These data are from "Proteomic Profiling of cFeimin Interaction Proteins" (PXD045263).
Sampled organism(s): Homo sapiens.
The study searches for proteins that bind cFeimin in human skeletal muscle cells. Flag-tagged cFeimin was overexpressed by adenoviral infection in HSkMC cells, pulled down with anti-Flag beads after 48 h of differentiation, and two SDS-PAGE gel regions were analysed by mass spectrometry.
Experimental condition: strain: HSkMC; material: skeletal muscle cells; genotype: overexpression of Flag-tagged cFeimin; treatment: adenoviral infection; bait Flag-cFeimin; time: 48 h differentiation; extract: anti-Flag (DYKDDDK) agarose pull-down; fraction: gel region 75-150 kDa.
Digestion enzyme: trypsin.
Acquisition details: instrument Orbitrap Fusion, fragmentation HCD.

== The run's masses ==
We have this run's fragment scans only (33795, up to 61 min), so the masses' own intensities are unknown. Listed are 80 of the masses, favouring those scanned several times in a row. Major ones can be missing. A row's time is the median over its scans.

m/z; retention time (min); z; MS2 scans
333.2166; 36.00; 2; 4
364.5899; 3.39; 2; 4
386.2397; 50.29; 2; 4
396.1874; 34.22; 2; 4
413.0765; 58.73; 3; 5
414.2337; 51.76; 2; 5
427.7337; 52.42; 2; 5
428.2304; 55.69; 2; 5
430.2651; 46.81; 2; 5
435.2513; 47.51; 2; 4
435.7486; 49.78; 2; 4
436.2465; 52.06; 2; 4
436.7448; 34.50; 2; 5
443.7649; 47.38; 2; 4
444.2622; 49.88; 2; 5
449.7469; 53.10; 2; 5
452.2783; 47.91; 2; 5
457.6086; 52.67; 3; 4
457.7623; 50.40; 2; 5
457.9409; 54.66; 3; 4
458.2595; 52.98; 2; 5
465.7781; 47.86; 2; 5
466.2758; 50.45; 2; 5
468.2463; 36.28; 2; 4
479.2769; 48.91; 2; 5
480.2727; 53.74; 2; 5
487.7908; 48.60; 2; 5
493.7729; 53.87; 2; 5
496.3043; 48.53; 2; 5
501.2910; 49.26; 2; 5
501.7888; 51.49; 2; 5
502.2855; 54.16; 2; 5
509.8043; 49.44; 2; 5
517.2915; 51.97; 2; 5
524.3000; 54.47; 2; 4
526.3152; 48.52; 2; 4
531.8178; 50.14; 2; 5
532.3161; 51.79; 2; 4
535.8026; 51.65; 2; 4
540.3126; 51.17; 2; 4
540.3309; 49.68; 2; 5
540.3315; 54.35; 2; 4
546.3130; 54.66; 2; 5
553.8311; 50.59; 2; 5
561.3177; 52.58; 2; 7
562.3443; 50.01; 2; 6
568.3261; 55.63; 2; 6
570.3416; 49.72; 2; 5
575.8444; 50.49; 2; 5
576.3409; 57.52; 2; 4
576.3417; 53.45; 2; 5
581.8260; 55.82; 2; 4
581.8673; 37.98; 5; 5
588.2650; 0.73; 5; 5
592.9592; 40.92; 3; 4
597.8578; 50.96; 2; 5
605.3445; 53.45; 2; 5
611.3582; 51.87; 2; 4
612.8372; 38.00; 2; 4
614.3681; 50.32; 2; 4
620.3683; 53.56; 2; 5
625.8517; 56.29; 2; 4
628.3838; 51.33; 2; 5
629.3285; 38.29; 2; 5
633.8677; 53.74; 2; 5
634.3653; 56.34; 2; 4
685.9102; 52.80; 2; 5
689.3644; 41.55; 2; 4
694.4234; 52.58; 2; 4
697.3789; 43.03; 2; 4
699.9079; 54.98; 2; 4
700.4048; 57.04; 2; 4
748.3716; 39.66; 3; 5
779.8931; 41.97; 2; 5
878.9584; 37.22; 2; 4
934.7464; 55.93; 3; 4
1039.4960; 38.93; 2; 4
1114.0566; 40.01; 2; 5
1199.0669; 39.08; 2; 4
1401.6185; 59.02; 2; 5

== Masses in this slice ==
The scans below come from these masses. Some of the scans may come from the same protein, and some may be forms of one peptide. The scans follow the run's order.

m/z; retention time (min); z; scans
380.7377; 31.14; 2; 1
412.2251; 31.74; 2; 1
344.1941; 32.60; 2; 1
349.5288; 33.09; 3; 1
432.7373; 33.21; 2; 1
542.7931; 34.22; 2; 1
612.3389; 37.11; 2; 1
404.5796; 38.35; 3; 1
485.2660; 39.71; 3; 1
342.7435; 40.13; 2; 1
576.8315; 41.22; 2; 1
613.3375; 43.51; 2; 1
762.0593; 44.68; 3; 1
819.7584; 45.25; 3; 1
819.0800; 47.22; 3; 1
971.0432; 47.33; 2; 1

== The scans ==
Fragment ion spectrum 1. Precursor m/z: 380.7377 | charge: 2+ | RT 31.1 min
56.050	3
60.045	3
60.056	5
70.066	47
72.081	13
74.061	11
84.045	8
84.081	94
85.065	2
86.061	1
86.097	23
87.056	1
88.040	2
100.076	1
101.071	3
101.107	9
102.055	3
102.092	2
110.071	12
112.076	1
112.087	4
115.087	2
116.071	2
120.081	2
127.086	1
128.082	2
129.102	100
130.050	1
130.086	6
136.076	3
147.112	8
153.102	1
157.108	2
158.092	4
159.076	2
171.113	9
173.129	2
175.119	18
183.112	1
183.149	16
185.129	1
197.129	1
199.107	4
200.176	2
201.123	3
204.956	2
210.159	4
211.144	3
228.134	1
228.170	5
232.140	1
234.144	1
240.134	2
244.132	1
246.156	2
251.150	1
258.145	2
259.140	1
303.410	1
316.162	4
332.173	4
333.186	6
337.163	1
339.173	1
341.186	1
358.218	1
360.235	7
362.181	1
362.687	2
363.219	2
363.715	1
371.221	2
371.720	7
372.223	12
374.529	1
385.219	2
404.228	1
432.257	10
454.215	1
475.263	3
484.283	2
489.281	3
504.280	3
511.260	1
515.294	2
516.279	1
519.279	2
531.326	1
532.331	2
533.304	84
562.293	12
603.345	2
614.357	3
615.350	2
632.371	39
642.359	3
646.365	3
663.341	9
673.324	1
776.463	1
Putative IDs:
#1 KVTVSAR 99%
Annotation: 60.045 -> S immonium | 72.081 -> V immonium | 74.061 -> T immonium | 84.081 -> K-NH3 immonium | 101.107 -> a_1 | 112.087 -> R-NH3 immonium | 157.108 -> y_1-H2O | 158.092 -> y_1-NH3 | 175.119 -> y_1 | 200.176 -> a_2 | 210.159 -> b_2-H2O | 211.144 -> b_2-NH3 | 228.170 -> b_2 | 240.134 -> internal VSA-H2O | 246.156 -> y_2 | 258.145 -> internal VSA | 316.162 -> y_3-NH3 | 333.186 -> y_3 | 372.223 -> precursor-NH3²⁺ | 432.257 -> y_4 | 515.294 -> y_5-H2O | 516.279 -> y_5-NH3 | 533.304 -> y_5 | 614.357 -> y_6-H2O | 615.350 -> y_6-NH3 | 632.371 -> y_6

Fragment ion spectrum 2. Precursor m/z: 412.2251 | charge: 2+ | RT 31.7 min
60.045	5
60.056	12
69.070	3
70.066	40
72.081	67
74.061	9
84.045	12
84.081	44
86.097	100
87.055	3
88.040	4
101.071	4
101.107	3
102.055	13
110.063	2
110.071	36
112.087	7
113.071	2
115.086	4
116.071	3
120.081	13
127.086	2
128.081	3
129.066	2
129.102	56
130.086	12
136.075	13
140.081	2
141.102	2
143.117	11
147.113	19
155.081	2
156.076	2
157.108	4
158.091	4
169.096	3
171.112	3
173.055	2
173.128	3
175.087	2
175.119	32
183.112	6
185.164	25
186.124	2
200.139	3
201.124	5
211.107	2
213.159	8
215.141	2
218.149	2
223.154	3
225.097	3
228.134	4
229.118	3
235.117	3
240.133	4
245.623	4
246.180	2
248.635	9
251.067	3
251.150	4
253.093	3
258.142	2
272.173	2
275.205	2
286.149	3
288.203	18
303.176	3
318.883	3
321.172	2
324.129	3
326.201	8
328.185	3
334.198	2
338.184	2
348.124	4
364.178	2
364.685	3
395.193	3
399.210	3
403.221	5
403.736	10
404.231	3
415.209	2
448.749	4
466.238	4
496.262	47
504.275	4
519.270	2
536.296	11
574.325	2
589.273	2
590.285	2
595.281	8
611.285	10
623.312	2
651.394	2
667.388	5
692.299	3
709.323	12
Putative IDs:
#1 VLDPSHR 75%
#2 other 25%
Annotation: 60.045 -> S immonium | 70.066 -> P immonium | 72.081 -> V immonium | 86.097 -> L/I immonium | 88.040 -> D immonium | 110.071 -> H immonium | 112.087 -> R-NH3 immonium | 157.108 -> y_1-H2O | 158.091 -> y_1-NH3 | 175.119 -> y_1 | 185.164 -> a_2 | 201.124 -> internal LD-CO | 213.159 -> b_2 | 225.097 -> internal SH | 229.118 -> internal LD | 248.635 -> y_4²⁺ | 328.185 -> b_3 | 399.210 -> y_3 | 403.221 -> precursor-H2O²⁺ | 496.262 -> y_4 | 611.285 -> y_5

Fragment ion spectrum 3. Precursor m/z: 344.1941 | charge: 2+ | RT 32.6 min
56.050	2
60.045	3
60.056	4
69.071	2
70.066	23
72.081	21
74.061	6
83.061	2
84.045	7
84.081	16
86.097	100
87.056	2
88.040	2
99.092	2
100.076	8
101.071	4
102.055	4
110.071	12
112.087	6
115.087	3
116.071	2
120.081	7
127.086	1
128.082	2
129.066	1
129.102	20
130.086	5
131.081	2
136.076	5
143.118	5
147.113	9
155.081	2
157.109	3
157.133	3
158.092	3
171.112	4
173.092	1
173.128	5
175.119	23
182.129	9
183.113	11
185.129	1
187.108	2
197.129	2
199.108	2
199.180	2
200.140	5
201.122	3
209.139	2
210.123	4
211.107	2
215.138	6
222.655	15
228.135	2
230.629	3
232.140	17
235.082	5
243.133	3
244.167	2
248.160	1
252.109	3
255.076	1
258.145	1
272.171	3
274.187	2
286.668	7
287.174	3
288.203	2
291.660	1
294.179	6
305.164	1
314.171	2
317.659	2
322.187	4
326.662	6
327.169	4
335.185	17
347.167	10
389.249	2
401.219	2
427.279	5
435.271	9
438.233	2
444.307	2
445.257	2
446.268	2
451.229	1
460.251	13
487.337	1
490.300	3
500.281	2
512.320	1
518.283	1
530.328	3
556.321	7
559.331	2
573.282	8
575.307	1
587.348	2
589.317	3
Putative IDs:
#1 TGLSGPR 25%
#2 AGVLDGR 15%
#3 other 60%
Annotation (first sequence): 60.045 -> S immonium | 70.066 -> P immonium | 74.061 -> a_1 | 86.097 -> L/I immonium | 112.087 -> R-NH3 immonium | 131.081 -> a_2 | 157.109 -> y_1-H2O | 158.092 -> y_1-NH3 | 175.119 -> y_1 | 244.167 -> a_3 | 258.145 -> internal GLS | 272.171 -> y_2 | 335.185 -> precursor-H2O²⁺

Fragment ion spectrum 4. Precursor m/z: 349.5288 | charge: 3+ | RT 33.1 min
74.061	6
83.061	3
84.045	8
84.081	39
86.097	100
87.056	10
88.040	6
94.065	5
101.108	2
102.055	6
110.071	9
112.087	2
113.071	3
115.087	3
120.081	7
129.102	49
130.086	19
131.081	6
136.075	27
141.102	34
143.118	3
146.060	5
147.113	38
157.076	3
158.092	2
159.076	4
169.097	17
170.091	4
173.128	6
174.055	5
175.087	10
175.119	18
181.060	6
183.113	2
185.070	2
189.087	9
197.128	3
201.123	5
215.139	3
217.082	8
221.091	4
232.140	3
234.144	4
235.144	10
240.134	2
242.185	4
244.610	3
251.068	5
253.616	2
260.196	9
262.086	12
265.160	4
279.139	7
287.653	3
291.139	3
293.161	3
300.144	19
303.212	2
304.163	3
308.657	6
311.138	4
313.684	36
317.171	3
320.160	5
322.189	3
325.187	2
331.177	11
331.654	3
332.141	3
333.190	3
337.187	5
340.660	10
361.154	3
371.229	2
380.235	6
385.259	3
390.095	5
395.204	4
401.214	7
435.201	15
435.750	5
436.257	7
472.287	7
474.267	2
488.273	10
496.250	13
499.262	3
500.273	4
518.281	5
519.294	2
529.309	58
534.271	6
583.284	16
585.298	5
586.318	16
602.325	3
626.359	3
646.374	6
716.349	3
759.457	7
Putative IDs:
#1 ASELKEEIK 99%
Annotation: 74.061 -> y_1²⁺ | 84.045 -> E-H2O immonium | 84.081 -> K-NH3 immonium | 86.097 -> L/I immonium | 101.108 -> K immonium | 102.055 -> E immonium | 129.102 -> y_1-H2O | 130.086 -> y_1-NH3 | 131.081 -> a_2 | 147.113 -> y_1 | 159.076 -> b_2 | 242.185 -> y_2-H2O | 260.196 -> y_2 | 371.229 -> y_3-H2O | 380.235 -> y_6²⁺ | 435.750 -> y_7-H2O²⁺ | 488.273 -> y_8²⁺ | 500.273 -> y_4-H2O | 518.281 -> y_4 | 646.374 -> y_5 | 759.457 -> y_6

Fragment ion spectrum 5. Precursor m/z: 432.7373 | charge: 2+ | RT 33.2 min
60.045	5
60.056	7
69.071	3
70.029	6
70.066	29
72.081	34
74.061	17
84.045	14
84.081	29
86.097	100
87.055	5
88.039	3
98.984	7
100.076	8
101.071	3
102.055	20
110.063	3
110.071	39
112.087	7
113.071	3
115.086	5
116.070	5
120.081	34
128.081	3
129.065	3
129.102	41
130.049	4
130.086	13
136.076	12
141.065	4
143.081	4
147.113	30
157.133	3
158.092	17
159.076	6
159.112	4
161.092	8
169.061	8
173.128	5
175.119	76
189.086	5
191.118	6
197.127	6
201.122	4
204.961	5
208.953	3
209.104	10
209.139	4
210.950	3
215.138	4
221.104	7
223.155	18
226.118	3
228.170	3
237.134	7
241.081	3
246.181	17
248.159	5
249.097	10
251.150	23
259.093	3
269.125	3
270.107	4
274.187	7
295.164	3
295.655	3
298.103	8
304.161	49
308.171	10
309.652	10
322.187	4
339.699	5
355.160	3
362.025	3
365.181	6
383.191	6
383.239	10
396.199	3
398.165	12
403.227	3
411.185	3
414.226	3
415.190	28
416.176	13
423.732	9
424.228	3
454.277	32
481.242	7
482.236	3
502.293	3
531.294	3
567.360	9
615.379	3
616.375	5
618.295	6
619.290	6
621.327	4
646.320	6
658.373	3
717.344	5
Putative IDs:
#1 [Gln->pyro-Glu]-QHTQIVR 35%
#2 other 65%
Annotation: 72.081 -> V immonium | 74.061 -> T immonium | 84.045 -> a_1 | 86.097 -> L/I immonium | 101.071 -> Q immonium | 110.071 -> H immonium | 112.087 -> R-NH3 immonium | 158.092 -> y_1-NH3 | 175.119 -> y_1 | 221.104 -> a_2 | 249.097 -> b_2 | 274.187 -> y_2 | 423.732 -> precursor-H2O²⁺ | 424.228 -> precursor-NH3²⁺ | 616.375 -> y_5

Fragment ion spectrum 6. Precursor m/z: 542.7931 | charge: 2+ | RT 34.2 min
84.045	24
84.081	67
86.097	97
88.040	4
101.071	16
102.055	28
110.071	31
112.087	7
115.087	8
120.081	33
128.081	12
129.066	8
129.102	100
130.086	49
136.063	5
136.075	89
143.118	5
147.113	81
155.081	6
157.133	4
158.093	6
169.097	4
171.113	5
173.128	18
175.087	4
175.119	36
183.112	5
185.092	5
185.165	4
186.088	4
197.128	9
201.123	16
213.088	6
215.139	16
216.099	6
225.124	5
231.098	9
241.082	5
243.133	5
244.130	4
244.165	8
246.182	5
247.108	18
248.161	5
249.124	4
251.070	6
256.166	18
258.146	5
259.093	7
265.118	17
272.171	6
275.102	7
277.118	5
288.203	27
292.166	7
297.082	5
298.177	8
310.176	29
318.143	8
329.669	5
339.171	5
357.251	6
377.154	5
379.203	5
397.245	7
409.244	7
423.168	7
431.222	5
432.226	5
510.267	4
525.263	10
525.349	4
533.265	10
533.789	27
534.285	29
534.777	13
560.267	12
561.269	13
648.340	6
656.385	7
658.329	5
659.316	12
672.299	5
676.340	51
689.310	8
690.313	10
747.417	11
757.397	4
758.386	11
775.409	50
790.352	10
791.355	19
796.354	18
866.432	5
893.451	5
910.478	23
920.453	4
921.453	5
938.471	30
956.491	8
Putative IDs:
#1 QYRVEVYK 90%
Annotation: 84.045 -> E-H2O immonium | 84.081 -> K-NH3 immonium | 101.071 -> a_1 | 102.055 -> E immonium | 112.087 -> R-NH3 immonium | 129.102 -> y_1-H2O | 130.086 -> y_1-NH3 | 136.075 -> Y immonium | 147.113 -> y_1 | 275.102 -> b_2-NH3 | 292.166 -> y_2-H2O | 310.176 -> y_2 | 329.669 -> b_5-H2O²⁺ | 379.203 -> b_6-H2O²⁺ | 409.244 -> y_3 | 533.789 -> precursor-H2O²⁺ | 658.329 -> b_5-H2O | 659.316 -> b_5-NH3 | 676.340 -> b_5 | 747.417 -> a_6 | 757.397 -> b_6-H2O | 758.386 -> b_6-NH3 | 775.409 -> b_6 | 910.478 -> a_7 | 920.453 -> b_7-H2O | 921.453 -> b_7-NH3 | 938.471 -> b_7

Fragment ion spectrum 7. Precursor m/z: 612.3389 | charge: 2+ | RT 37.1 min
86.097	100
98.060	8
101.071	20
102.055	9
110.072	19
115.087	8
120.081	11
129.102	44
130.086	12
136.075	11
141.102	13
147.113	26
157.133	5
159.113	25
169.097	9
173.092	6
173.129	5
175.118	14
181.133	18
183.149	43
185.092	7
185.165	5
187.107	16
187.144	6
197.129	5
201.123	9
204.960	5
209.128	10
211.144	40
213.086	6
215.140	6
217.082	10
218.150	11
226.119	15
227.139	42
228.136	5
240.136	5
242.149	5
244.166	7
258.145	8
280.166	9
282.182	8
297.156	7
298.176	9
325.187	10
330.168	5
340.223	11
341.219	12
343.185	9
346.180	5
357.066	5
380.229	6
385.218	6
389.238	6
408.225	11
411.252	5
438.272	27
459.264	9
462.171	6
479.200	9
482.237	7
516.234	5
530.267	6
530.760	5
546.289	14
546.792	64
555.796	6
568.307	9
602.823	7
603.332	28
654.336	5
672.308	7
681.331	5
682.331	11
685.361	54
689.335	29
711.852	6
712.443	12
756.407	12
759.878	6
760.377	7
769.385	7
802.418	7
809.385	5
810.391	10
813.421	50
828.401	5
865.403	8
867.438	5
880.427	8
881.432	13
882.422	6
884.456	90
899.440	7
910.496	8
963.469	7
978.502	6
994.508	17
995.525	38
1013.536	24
Putative IDs: no reliable match

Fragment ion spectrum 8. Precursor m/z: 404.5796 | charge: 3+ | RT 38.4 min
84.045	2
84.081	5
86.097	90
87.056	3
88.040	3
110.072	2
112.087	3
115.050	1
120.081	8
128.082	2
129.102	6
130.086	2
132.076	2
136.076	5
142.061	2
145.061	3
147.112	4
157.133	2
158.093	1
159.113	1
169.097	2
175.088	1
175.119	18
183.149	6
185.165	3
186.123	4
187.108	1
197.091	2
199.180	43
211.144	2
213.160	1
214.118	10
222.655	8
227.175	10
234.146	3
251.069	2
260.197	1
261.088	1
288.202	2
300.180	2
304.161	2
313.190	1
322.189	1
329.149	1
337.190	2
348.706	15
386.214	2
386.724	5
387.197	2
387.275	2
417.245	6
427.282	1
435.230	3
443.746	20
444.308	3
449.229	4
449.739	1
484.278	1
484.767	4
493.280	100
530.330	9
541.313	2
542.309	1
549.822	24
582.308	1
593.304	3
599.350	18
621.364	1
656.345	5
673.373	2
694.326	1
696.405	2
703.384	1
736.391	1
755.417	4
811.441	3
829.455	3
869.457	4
Putative IDs:
#1 LIVNVNDLRR 99%
Annotation: 86.097 -> L/I immonium | 87.056 -> N immonium | 88.040 -> D immonium | 112.087 -> R-NH3 immonium | 158.093 -> y_1-NH3 | 175.119 -> y_1 | 185.165 -> internal IV-CO | 186.123 -> internal VN-CO | 199.180 -> a_2 | 213.160 -> internal IV | 214.118 -> internal VN | 222.655 -> y_3²⁺ | 227.175 -> b_2 | 337.190 -> y_5²⁺ | 386.724 -> y_6²⁺ | 427.282 -> y_3-NH3 | 435.230 -> y_7-NH3²⁺ | 443.746 -> y_7²⁺ | 444.308 -> y_3 | 484.278 -> y_8-H2O²⁺ | 484.767 -> y_8-NH3²⁺ | 493.280 -> y_8²⁺ | 542.309 -> y_4-NH3 | 549.822 -> y_9²⁺ | 656.345 -> y_5-NH3 | 673.373 -> y_5 | 755.417 -> y_6-NH3 | 869.457 -> y_7-NH3

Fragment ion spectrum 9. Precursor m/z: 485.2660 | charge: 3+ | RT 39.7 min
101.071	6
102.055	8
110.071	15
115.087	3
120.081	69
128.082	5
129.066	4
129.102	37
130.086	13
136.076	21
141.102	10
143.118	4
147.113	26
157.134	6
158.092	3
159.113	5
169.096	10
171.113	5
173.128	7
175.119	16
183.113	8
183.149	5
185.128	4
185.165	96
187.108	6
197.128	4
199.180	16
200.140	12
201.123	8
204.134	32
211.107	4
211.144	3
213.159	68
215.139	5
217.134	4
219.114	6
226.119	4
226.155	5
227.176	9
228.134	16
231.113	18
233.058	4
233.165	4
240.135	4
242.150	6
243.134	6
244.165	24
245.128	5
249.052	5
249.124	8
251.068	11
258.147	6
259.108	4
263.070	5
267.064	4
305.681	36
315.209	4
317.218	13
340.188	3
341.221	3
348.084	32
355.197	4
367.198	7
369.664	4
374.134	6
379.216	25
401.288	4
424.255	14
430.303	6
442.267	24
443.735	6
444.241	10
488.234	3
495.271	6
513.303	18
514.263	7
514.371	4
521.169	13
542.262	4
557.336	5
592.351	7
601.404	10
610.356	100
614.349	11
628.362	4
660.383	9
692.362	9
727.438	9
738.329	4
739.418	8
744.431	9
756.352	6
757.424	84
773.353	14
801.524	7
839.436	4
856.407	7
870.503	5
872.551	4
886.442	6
Putative IDs:
#1 INLNLIYDHNPK 90%
Annotation: 110.071 -> H immonium | 129.102 -> y_1-H2O | 130.086 -> y_1-NH3 | 136.076 -> Y immonium | 147.113 -> y_1 | 200.140 -> a_2 | 211.107 -> b_2-NH3 | 226.155 -> y_2-H2O | 228.134 -> b_2 | 244.165 -> y_2 | 341.221 -> b_3 | 495.271 -> y_4 | 773.353 -> y_6 | 886.442 -> y_7

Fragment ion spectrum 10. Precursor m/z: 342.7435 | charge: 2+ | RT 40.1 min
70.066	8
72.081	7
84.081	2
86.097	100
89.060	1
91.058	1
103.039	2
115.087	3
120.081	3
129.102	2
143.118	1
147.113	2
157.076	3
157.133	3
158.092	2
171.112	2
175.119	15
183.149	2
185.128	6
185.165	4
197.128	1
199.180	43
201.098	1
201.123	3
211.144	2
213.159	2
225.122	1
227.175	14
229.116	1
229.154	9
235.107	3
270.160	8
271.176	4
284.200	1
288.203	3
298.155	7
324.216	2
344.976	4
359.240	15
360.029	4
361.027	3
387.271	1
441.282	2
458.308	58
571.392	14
Putative IDs: unidentified

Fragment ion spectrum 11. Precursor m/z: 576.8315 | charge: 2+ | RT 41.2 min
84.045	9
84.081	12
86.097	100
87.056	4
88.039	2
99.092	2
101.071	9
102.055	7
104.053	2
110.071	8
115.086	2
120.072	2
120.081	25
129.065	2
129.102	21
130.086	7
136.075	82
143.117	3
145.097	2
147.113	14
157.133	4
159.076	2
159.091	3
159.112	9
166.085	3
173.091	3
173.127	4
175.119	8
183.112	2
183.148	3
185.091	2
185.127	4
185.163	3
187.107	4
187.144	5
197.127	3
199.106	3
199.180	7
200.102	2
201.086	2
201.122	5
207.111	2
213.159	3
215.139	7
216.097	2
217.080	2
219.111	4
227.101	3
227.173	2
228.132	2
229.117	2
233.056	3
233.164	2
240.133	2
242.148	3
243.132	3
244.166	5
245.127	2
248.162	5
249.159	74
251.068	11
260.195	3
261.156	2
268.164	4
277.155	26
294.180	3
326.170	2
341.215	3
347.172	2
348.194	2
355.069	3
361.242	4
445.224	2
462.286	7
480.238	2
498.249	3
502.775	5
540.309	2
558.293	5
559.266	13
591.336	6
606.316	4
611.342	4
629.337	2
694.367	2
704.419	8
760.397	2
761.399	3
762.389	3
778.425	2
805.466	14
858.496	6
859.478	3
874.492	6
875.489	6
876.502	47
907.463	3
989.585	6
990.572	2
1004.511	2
Putative IDs:
#1 YLATLETLTK 99%
Annotation: 84.045 -> E-H2O immonium | 84.081 -> K-NH3 immonium | 86.097 -> L/I immonium | 102.055 -> E immonium | 129.102 -> y_1-H2O | 130.086 -> y_1-NH3 | 136.075 -> Y immonium | 145.097 -> internal AT-CO | 147.113 -> y_1 | 157.133 -> internal LA-CO | 173.091 -> internal AT | 185.127 -> internal LA | 187.144 -> internal TL-CO | 197.127 -> internal TL-H2O | 215.139 -> internal TL | 243.132 -> internal LE | 248.162 -> y_2 | 249.159 -> a_2 | 277.155 -> b_2 | 348.194 -> b_3 | 361.242 -> y_3 | 462.286 -> y_4 | 591.336 -> y_5 | 704.419 -> y_6 | 805.466 -> y_7 | 858.496 -> y_8-H2O | 859.478 -> y_8-NH3 | 876.502 -> y_8 | 989.585 -> y_9

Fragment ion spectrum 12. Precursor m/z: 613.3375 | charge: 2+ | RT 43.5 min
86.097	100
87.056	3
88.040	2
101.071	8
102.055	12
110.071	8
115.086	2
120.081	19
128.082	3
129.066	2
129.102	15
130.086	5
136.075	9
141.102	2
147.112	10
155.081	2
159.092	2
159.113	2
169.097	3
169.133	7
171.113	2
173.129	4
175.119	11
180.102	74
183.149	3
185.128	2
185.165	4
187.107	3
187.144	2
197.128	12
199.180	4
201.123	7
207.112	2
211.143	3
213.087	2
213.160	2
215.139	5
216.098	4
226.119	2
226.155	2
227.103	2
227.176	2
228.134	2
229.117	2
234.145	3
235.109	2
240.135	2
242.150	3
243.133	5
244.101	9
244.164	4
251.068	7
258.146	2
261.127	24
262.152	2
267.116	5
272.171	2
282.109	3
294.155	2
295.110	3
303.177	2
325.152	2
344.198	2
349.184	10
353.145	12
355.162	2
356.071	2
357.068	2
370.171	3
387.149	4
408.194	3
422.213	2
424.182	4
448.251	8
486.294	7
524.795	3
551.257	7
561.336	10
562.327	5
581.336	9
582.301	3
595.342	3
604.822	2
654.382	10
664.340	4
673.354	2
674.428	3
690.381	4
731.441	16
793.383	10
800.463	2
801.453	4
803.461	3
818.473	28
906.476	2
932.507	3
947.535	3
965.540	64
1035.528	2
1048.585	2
Putative IDs:
#1 LM[Oxidation]FSGLLVSSR 99%
Annotation: 86.097 -> L/I immonium | 120.081 -> F immonium | 159.113 -> internal VS-CO | 169.097 -> internal VS-H2O | 171.113 -> internal GL | 175.119 -> y_1 | 185.165 -> internal LV-CO | 187.107 -> internal VS | 197.128 -> b_2-CH4SO | 199.180 -> internal LL-CO | 207.112 -> internal FS-CO | 213.160 -> internal LV | 227.176 -> internal LL | 235.109 -> internal FS | 240.135 -> internal SGL-H2O | 258.146 -> internal SGL | 261.127 -> b_2 | 262.152 -> y_2 | 267.116 -> internal M[Oxidation]F-CO | 295.110 -> internal M[Oxidation]F | 344.198 -> b_3-CH4SO | 349.184 -> y_3 | 408.194 -> b_3 | 448.251 -> y_4 | 561.336 -> y_5 | 581.336 -> precursor-CH4SO²⁺ | 604.822 -> precursor-NH3²⁺ | 731.441 -> y_7 | 800.463 -> y_8-H2O | 801.453 -> y_8-NH3 | 818.473 -> y_8 | 947.535 -> y_9-H2O | 965.540 -> y_9 | 1048.585 -> y_10-CH4SO

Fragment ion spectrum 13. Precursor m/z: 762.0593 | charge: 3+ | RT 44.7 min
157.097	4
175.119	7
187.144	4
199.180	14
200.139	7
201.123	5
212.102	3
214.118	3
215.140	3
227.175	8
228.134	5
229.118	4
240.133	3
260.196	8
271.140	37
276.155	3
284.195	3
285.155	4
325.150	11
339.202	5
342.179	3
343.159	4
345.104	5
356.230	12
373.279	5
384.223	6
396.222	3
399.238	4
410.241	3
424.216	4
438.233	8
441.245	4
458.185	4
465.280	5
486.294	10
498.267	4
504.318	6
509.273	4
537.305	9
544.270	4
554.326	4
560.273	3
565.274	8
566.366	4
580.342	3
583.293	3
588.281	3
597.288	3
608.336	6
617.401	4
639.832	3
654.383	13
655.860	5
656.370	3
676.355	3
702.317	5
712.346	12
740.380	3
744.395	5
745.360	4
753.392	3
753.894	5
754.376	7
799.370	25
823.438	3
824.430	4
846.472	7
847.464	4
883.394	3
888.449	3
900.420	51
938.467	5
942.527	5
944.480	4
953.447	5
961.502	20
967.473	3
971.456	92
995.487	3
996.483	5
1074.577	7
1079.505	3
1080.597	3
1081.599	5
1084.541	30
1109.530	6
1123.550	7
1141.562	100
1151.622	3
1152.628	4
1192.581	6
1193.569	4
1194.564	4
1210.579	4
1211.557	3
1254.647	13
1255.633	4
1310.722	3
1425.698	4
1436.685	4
Putative IDs: none found
Part of the spectrum fits: VGNLGLATSFFNER (2+), giving 157.097 -> b_2 | 175.119 -> y_1 | 271.140 -> b_3 | 384.223 -> b_4 | 441.245 -> b_5 | 554.326 -> b_6 | 565.274 -> y_4 | 712.346 -> y_5 | 799.370 -> y_6 | 900.420 -> y_7 | 971.456 -> y_8 | 1084.541 -> y_9 | 1141.562 -> y_10 | 1254.647 -> y_11

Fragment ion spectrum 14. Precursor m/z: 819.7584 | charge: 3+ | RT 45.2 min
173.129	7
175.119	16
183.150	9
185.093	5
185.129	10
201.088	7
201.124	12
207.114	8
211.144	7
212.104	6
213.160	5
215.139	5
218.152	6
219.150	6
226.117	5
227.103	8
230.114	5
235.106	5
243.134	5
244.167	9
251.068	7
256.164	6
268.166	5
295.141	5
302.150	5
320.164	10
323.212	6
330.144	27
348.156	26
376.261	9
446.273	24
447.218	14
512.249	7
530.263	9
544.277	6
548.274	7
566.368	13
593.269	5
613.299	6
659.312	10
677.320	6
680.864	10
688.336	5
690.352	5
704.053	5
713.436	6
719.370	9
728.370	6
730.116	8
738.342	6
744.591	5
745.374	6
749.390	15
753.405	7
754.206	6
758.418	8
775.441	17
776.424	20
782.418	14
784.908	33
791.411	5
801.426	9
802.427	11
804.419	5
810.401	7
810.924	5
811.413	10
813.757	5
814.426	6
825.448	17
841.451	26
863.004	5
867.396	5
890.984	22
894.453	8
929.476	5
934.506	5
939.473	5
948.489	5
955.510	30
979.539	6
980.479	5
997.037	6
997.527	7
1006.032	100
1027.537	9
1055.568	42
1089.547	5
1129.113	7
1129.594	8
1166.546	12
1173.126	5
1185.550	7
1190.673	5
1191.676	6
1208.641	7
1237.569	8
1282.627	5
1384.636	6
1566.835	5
Putative IDs:
#1 [Acetyl]-ASFVTEVLAHSGRLEKEDLGTR 99%
Annotation: 173.129 -> internal VT-CO | 175.119 -> y_1 | 185.129 -> internal LA | 201.088 -> b_2 | 201.124 -> internal VT | 207.114 -> internal SF-CO | 213.160 -> internal VL | 215.139 -> internal LE-CO | 235.106 -> internal SF | 243.134 -> internal LE | 320.164 -> a_3 | 330.144 -> b_3-H2O | 348.156 -> b_3 | 446.273 -> y_4 | 447.218 -> b_4 | 530.263 -> b_5-H2O | 544.277 -> y_5-NH3 | 548.274 -> b_5 | 659.312 -> b_6-H2O | 677.320 -> b_6 | 680.864 -> y_12²⁺ | 690.352 -> y_6 | 749.390 -> y_13²⁺ | 784.908 -> y_14²⁺ | 801.426 -> y_7-NH3 | 811.413 -> b_15-H2O²⁺ | 813.757 -> precursor-H2O³⁺ | 841.451 -> y_15²⁺ | 890.984 -> y_16²⁺ | 929.476 -> y_8-H2O | 955.510 -> y_17²⁺ | 997.037 -> y_18-H2O²⁺ | 997.527 -> y_18-NH3²⁺ | 1006.032 -> y_18²⁺ | 1055.568 -> y_19²⁺ | 1129.113 -> y_20²⁺

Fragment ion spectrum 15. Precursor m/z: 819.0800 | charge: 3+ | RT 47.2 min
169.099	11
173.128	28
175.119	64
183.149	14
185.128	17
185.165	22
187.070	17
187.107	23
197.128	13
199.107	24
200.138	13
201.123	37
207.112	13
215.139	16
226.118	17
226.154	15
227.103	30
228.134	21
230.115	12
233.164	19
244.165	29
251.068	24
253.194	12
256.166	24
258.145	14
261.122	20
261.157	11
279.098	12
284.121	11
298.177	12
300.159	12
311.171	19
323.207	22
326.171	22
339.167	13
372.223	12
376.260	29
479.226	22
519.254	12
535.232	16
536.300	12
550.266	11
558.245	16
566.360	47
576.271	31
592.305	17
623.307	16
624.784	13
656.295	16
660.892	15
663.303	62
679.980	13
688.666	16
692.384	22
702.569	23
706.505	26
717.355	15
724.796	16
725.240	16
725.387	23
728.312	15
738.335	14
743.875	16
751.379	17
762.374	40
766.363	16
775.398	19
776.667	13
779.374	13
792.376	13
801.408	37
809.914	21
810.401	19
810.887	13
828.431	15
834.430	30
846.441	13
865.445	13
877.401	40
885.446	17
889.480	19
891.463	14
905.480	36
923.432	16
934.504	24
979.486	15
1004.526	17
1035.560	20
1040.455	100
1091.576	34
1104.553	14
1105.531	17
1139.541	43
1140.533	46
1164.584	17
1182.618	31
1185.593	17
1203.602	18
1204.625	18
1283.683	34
Putative IDs:
#1 VASTENGIIFGNIVYDVSGAASDR 90%
Annotation: 175.119 -> y_1 | 230.115 -> internal AAS | 258.145 -> b_3 | 519.254 -> y_5 | 576.271 -> y_6 | 663.303 -> y_7 | 762.374 -> y_8 | 877.401 -> y_9 | 1040.455 -> y_10 | 1139.541 -> y_11 | 1185.593 -> b_12-H2O | 1203.602 -> b_12

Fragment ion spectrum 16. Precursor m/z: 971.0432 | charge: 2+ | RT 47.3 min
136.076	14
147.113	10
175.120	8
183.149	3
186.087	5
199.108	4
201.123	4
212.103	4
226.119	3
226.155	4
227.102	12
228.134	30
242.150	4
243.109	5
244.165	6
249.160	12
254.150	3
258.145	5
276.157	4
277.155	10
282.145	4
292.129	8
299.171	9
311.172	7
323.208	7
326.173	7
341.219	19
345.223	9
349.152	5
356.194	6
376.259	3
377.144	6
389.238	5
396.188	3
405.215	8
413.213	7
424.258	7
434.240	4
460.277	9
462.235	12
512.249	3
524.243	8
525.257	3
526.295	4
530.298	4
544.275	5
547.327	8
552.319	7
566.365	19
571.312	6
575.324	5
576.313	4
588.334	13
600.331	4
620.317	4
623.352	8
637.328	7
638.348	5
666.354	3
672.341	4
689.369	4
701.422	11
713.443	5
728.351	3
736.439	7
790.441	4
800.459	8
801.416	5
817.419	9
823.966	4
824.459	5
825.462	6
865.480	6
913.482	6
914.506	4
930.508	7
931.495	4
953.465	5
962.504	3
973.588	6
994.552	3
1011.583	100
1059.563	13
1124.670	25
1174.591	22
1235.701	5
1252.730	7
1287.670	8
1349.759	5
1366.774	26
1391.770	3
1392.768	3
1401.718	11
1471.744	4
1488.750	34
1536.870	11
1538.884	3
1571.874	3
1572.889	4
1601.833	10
Putative IDs:
#1 LYQGINQLPNVIQALEK 99%
Annotation: 136.076 -> Y immonium | 147.113 -> y_1 | 186.087 -> internal QG | 212.103 -> internal PN | 228.134 -> internal IN | 242.150 -> internal QL | 243.109 -> internal NQ | 249.160 -> a_2 | 258.145 -> y_2-H2O | 276.157 -> y_2 | 277.155 -> b_2 | 292.129 -> internal YQ | 299.171 -> internal QGI | 311.172 -> internal PNV | 341.219 -> internal VIQ | 349.152 -> internal YQG | 356.194 -> internal INQ | 389.238 -> y_3 | 405.215 -> b_3 | 413.213 -> internal QGIN | 424.258 -> internal LPNV | 434.240 -> a_4 | 460.277 -> y_4 | 462.235 -> b_4 | 547.327 -> a_5 | 552.319 -> internal PNVIQ | 571.312 -> y_5-NH3 | 575.324 -> b_5 | 588.334 -> y_5 | 623.352 -> internal PNVIQA | 672.341 -> b_6-NH3 | 689.369 -> b_6 | 701.422 -> y_6 | 817.419 -> b_7 | 823.966 -> y_15-H2O²⁺ | 824.459 -> y_15-NH3²⁺ | 913.482 -> b_8-NH3 | 914.506 -> y_16²⁺ | 930.508 -> b_8 | 994.552 -> y_9-NH3 | 1011.583 -> y_9 | 1124.670 -> y_10 | 1235.701 -> y_11-NH3 | 1252.730 -> y_11 | 1349.759 -> y_12-NH3 | 1366.774 -> y_12 | 1536.870 -> y_14

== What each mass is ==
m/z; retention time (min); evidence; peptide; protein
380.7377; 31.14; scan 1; KVTVSAR; NCAPG
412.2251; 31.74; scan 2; VLDPSHR (uncertain); JAK1, if the peptide is right
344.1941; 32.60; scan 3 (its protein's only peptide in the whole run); TGLSGPR (only a guess); ATG2A, if the peptide is right (rests on one peptide)
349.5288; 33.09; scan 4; ASELKEEIK; NCAPG
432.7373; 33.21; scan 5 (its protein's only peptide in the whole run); [Gln->pyro-Glu]-QHTQIVR (only a guess); MIB1, if the peptide is right (rests on one peptide)
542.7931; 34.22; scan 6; QYRVEVYK; MSH2
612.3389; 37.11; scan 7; unknown; -
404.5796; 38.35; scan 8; LIVNVNDLRR; MCM3
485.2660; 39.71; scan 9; INLNLIYDHNPK; ELP1
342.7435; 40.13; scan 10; unknown; -
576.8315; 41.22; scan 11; YLATLETLTK; JAK1
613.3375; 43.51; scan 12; LM[Oxidation]FSGLLVSSR; NCAPG
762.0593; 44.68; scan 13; unknown; -
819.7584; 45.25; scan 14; [Acetyl]-ASFVTEVLAHSGRLEKEDLGTR; ZW10
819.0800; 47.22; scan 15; VASTENGIIFGNIVYDVSGAASDR; COPB1
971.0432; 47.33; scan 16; LYQGINQLPNVIQALEK; MSH2

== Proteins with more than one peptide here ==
- Scans 1, 4 and 12: 3 peptides of Condensin complex subunit 3 (NCAPG, Q9BPX3). These scans cover residues 518-526, 718-728 and 955-961 of its 1015 residues.
- Scans 6 and 16: 2 peptides of DNA mismatch repair protein Msh2 (MSH2, P43246). These scans cover residues 97-104 and 407-423 of its 934 residues.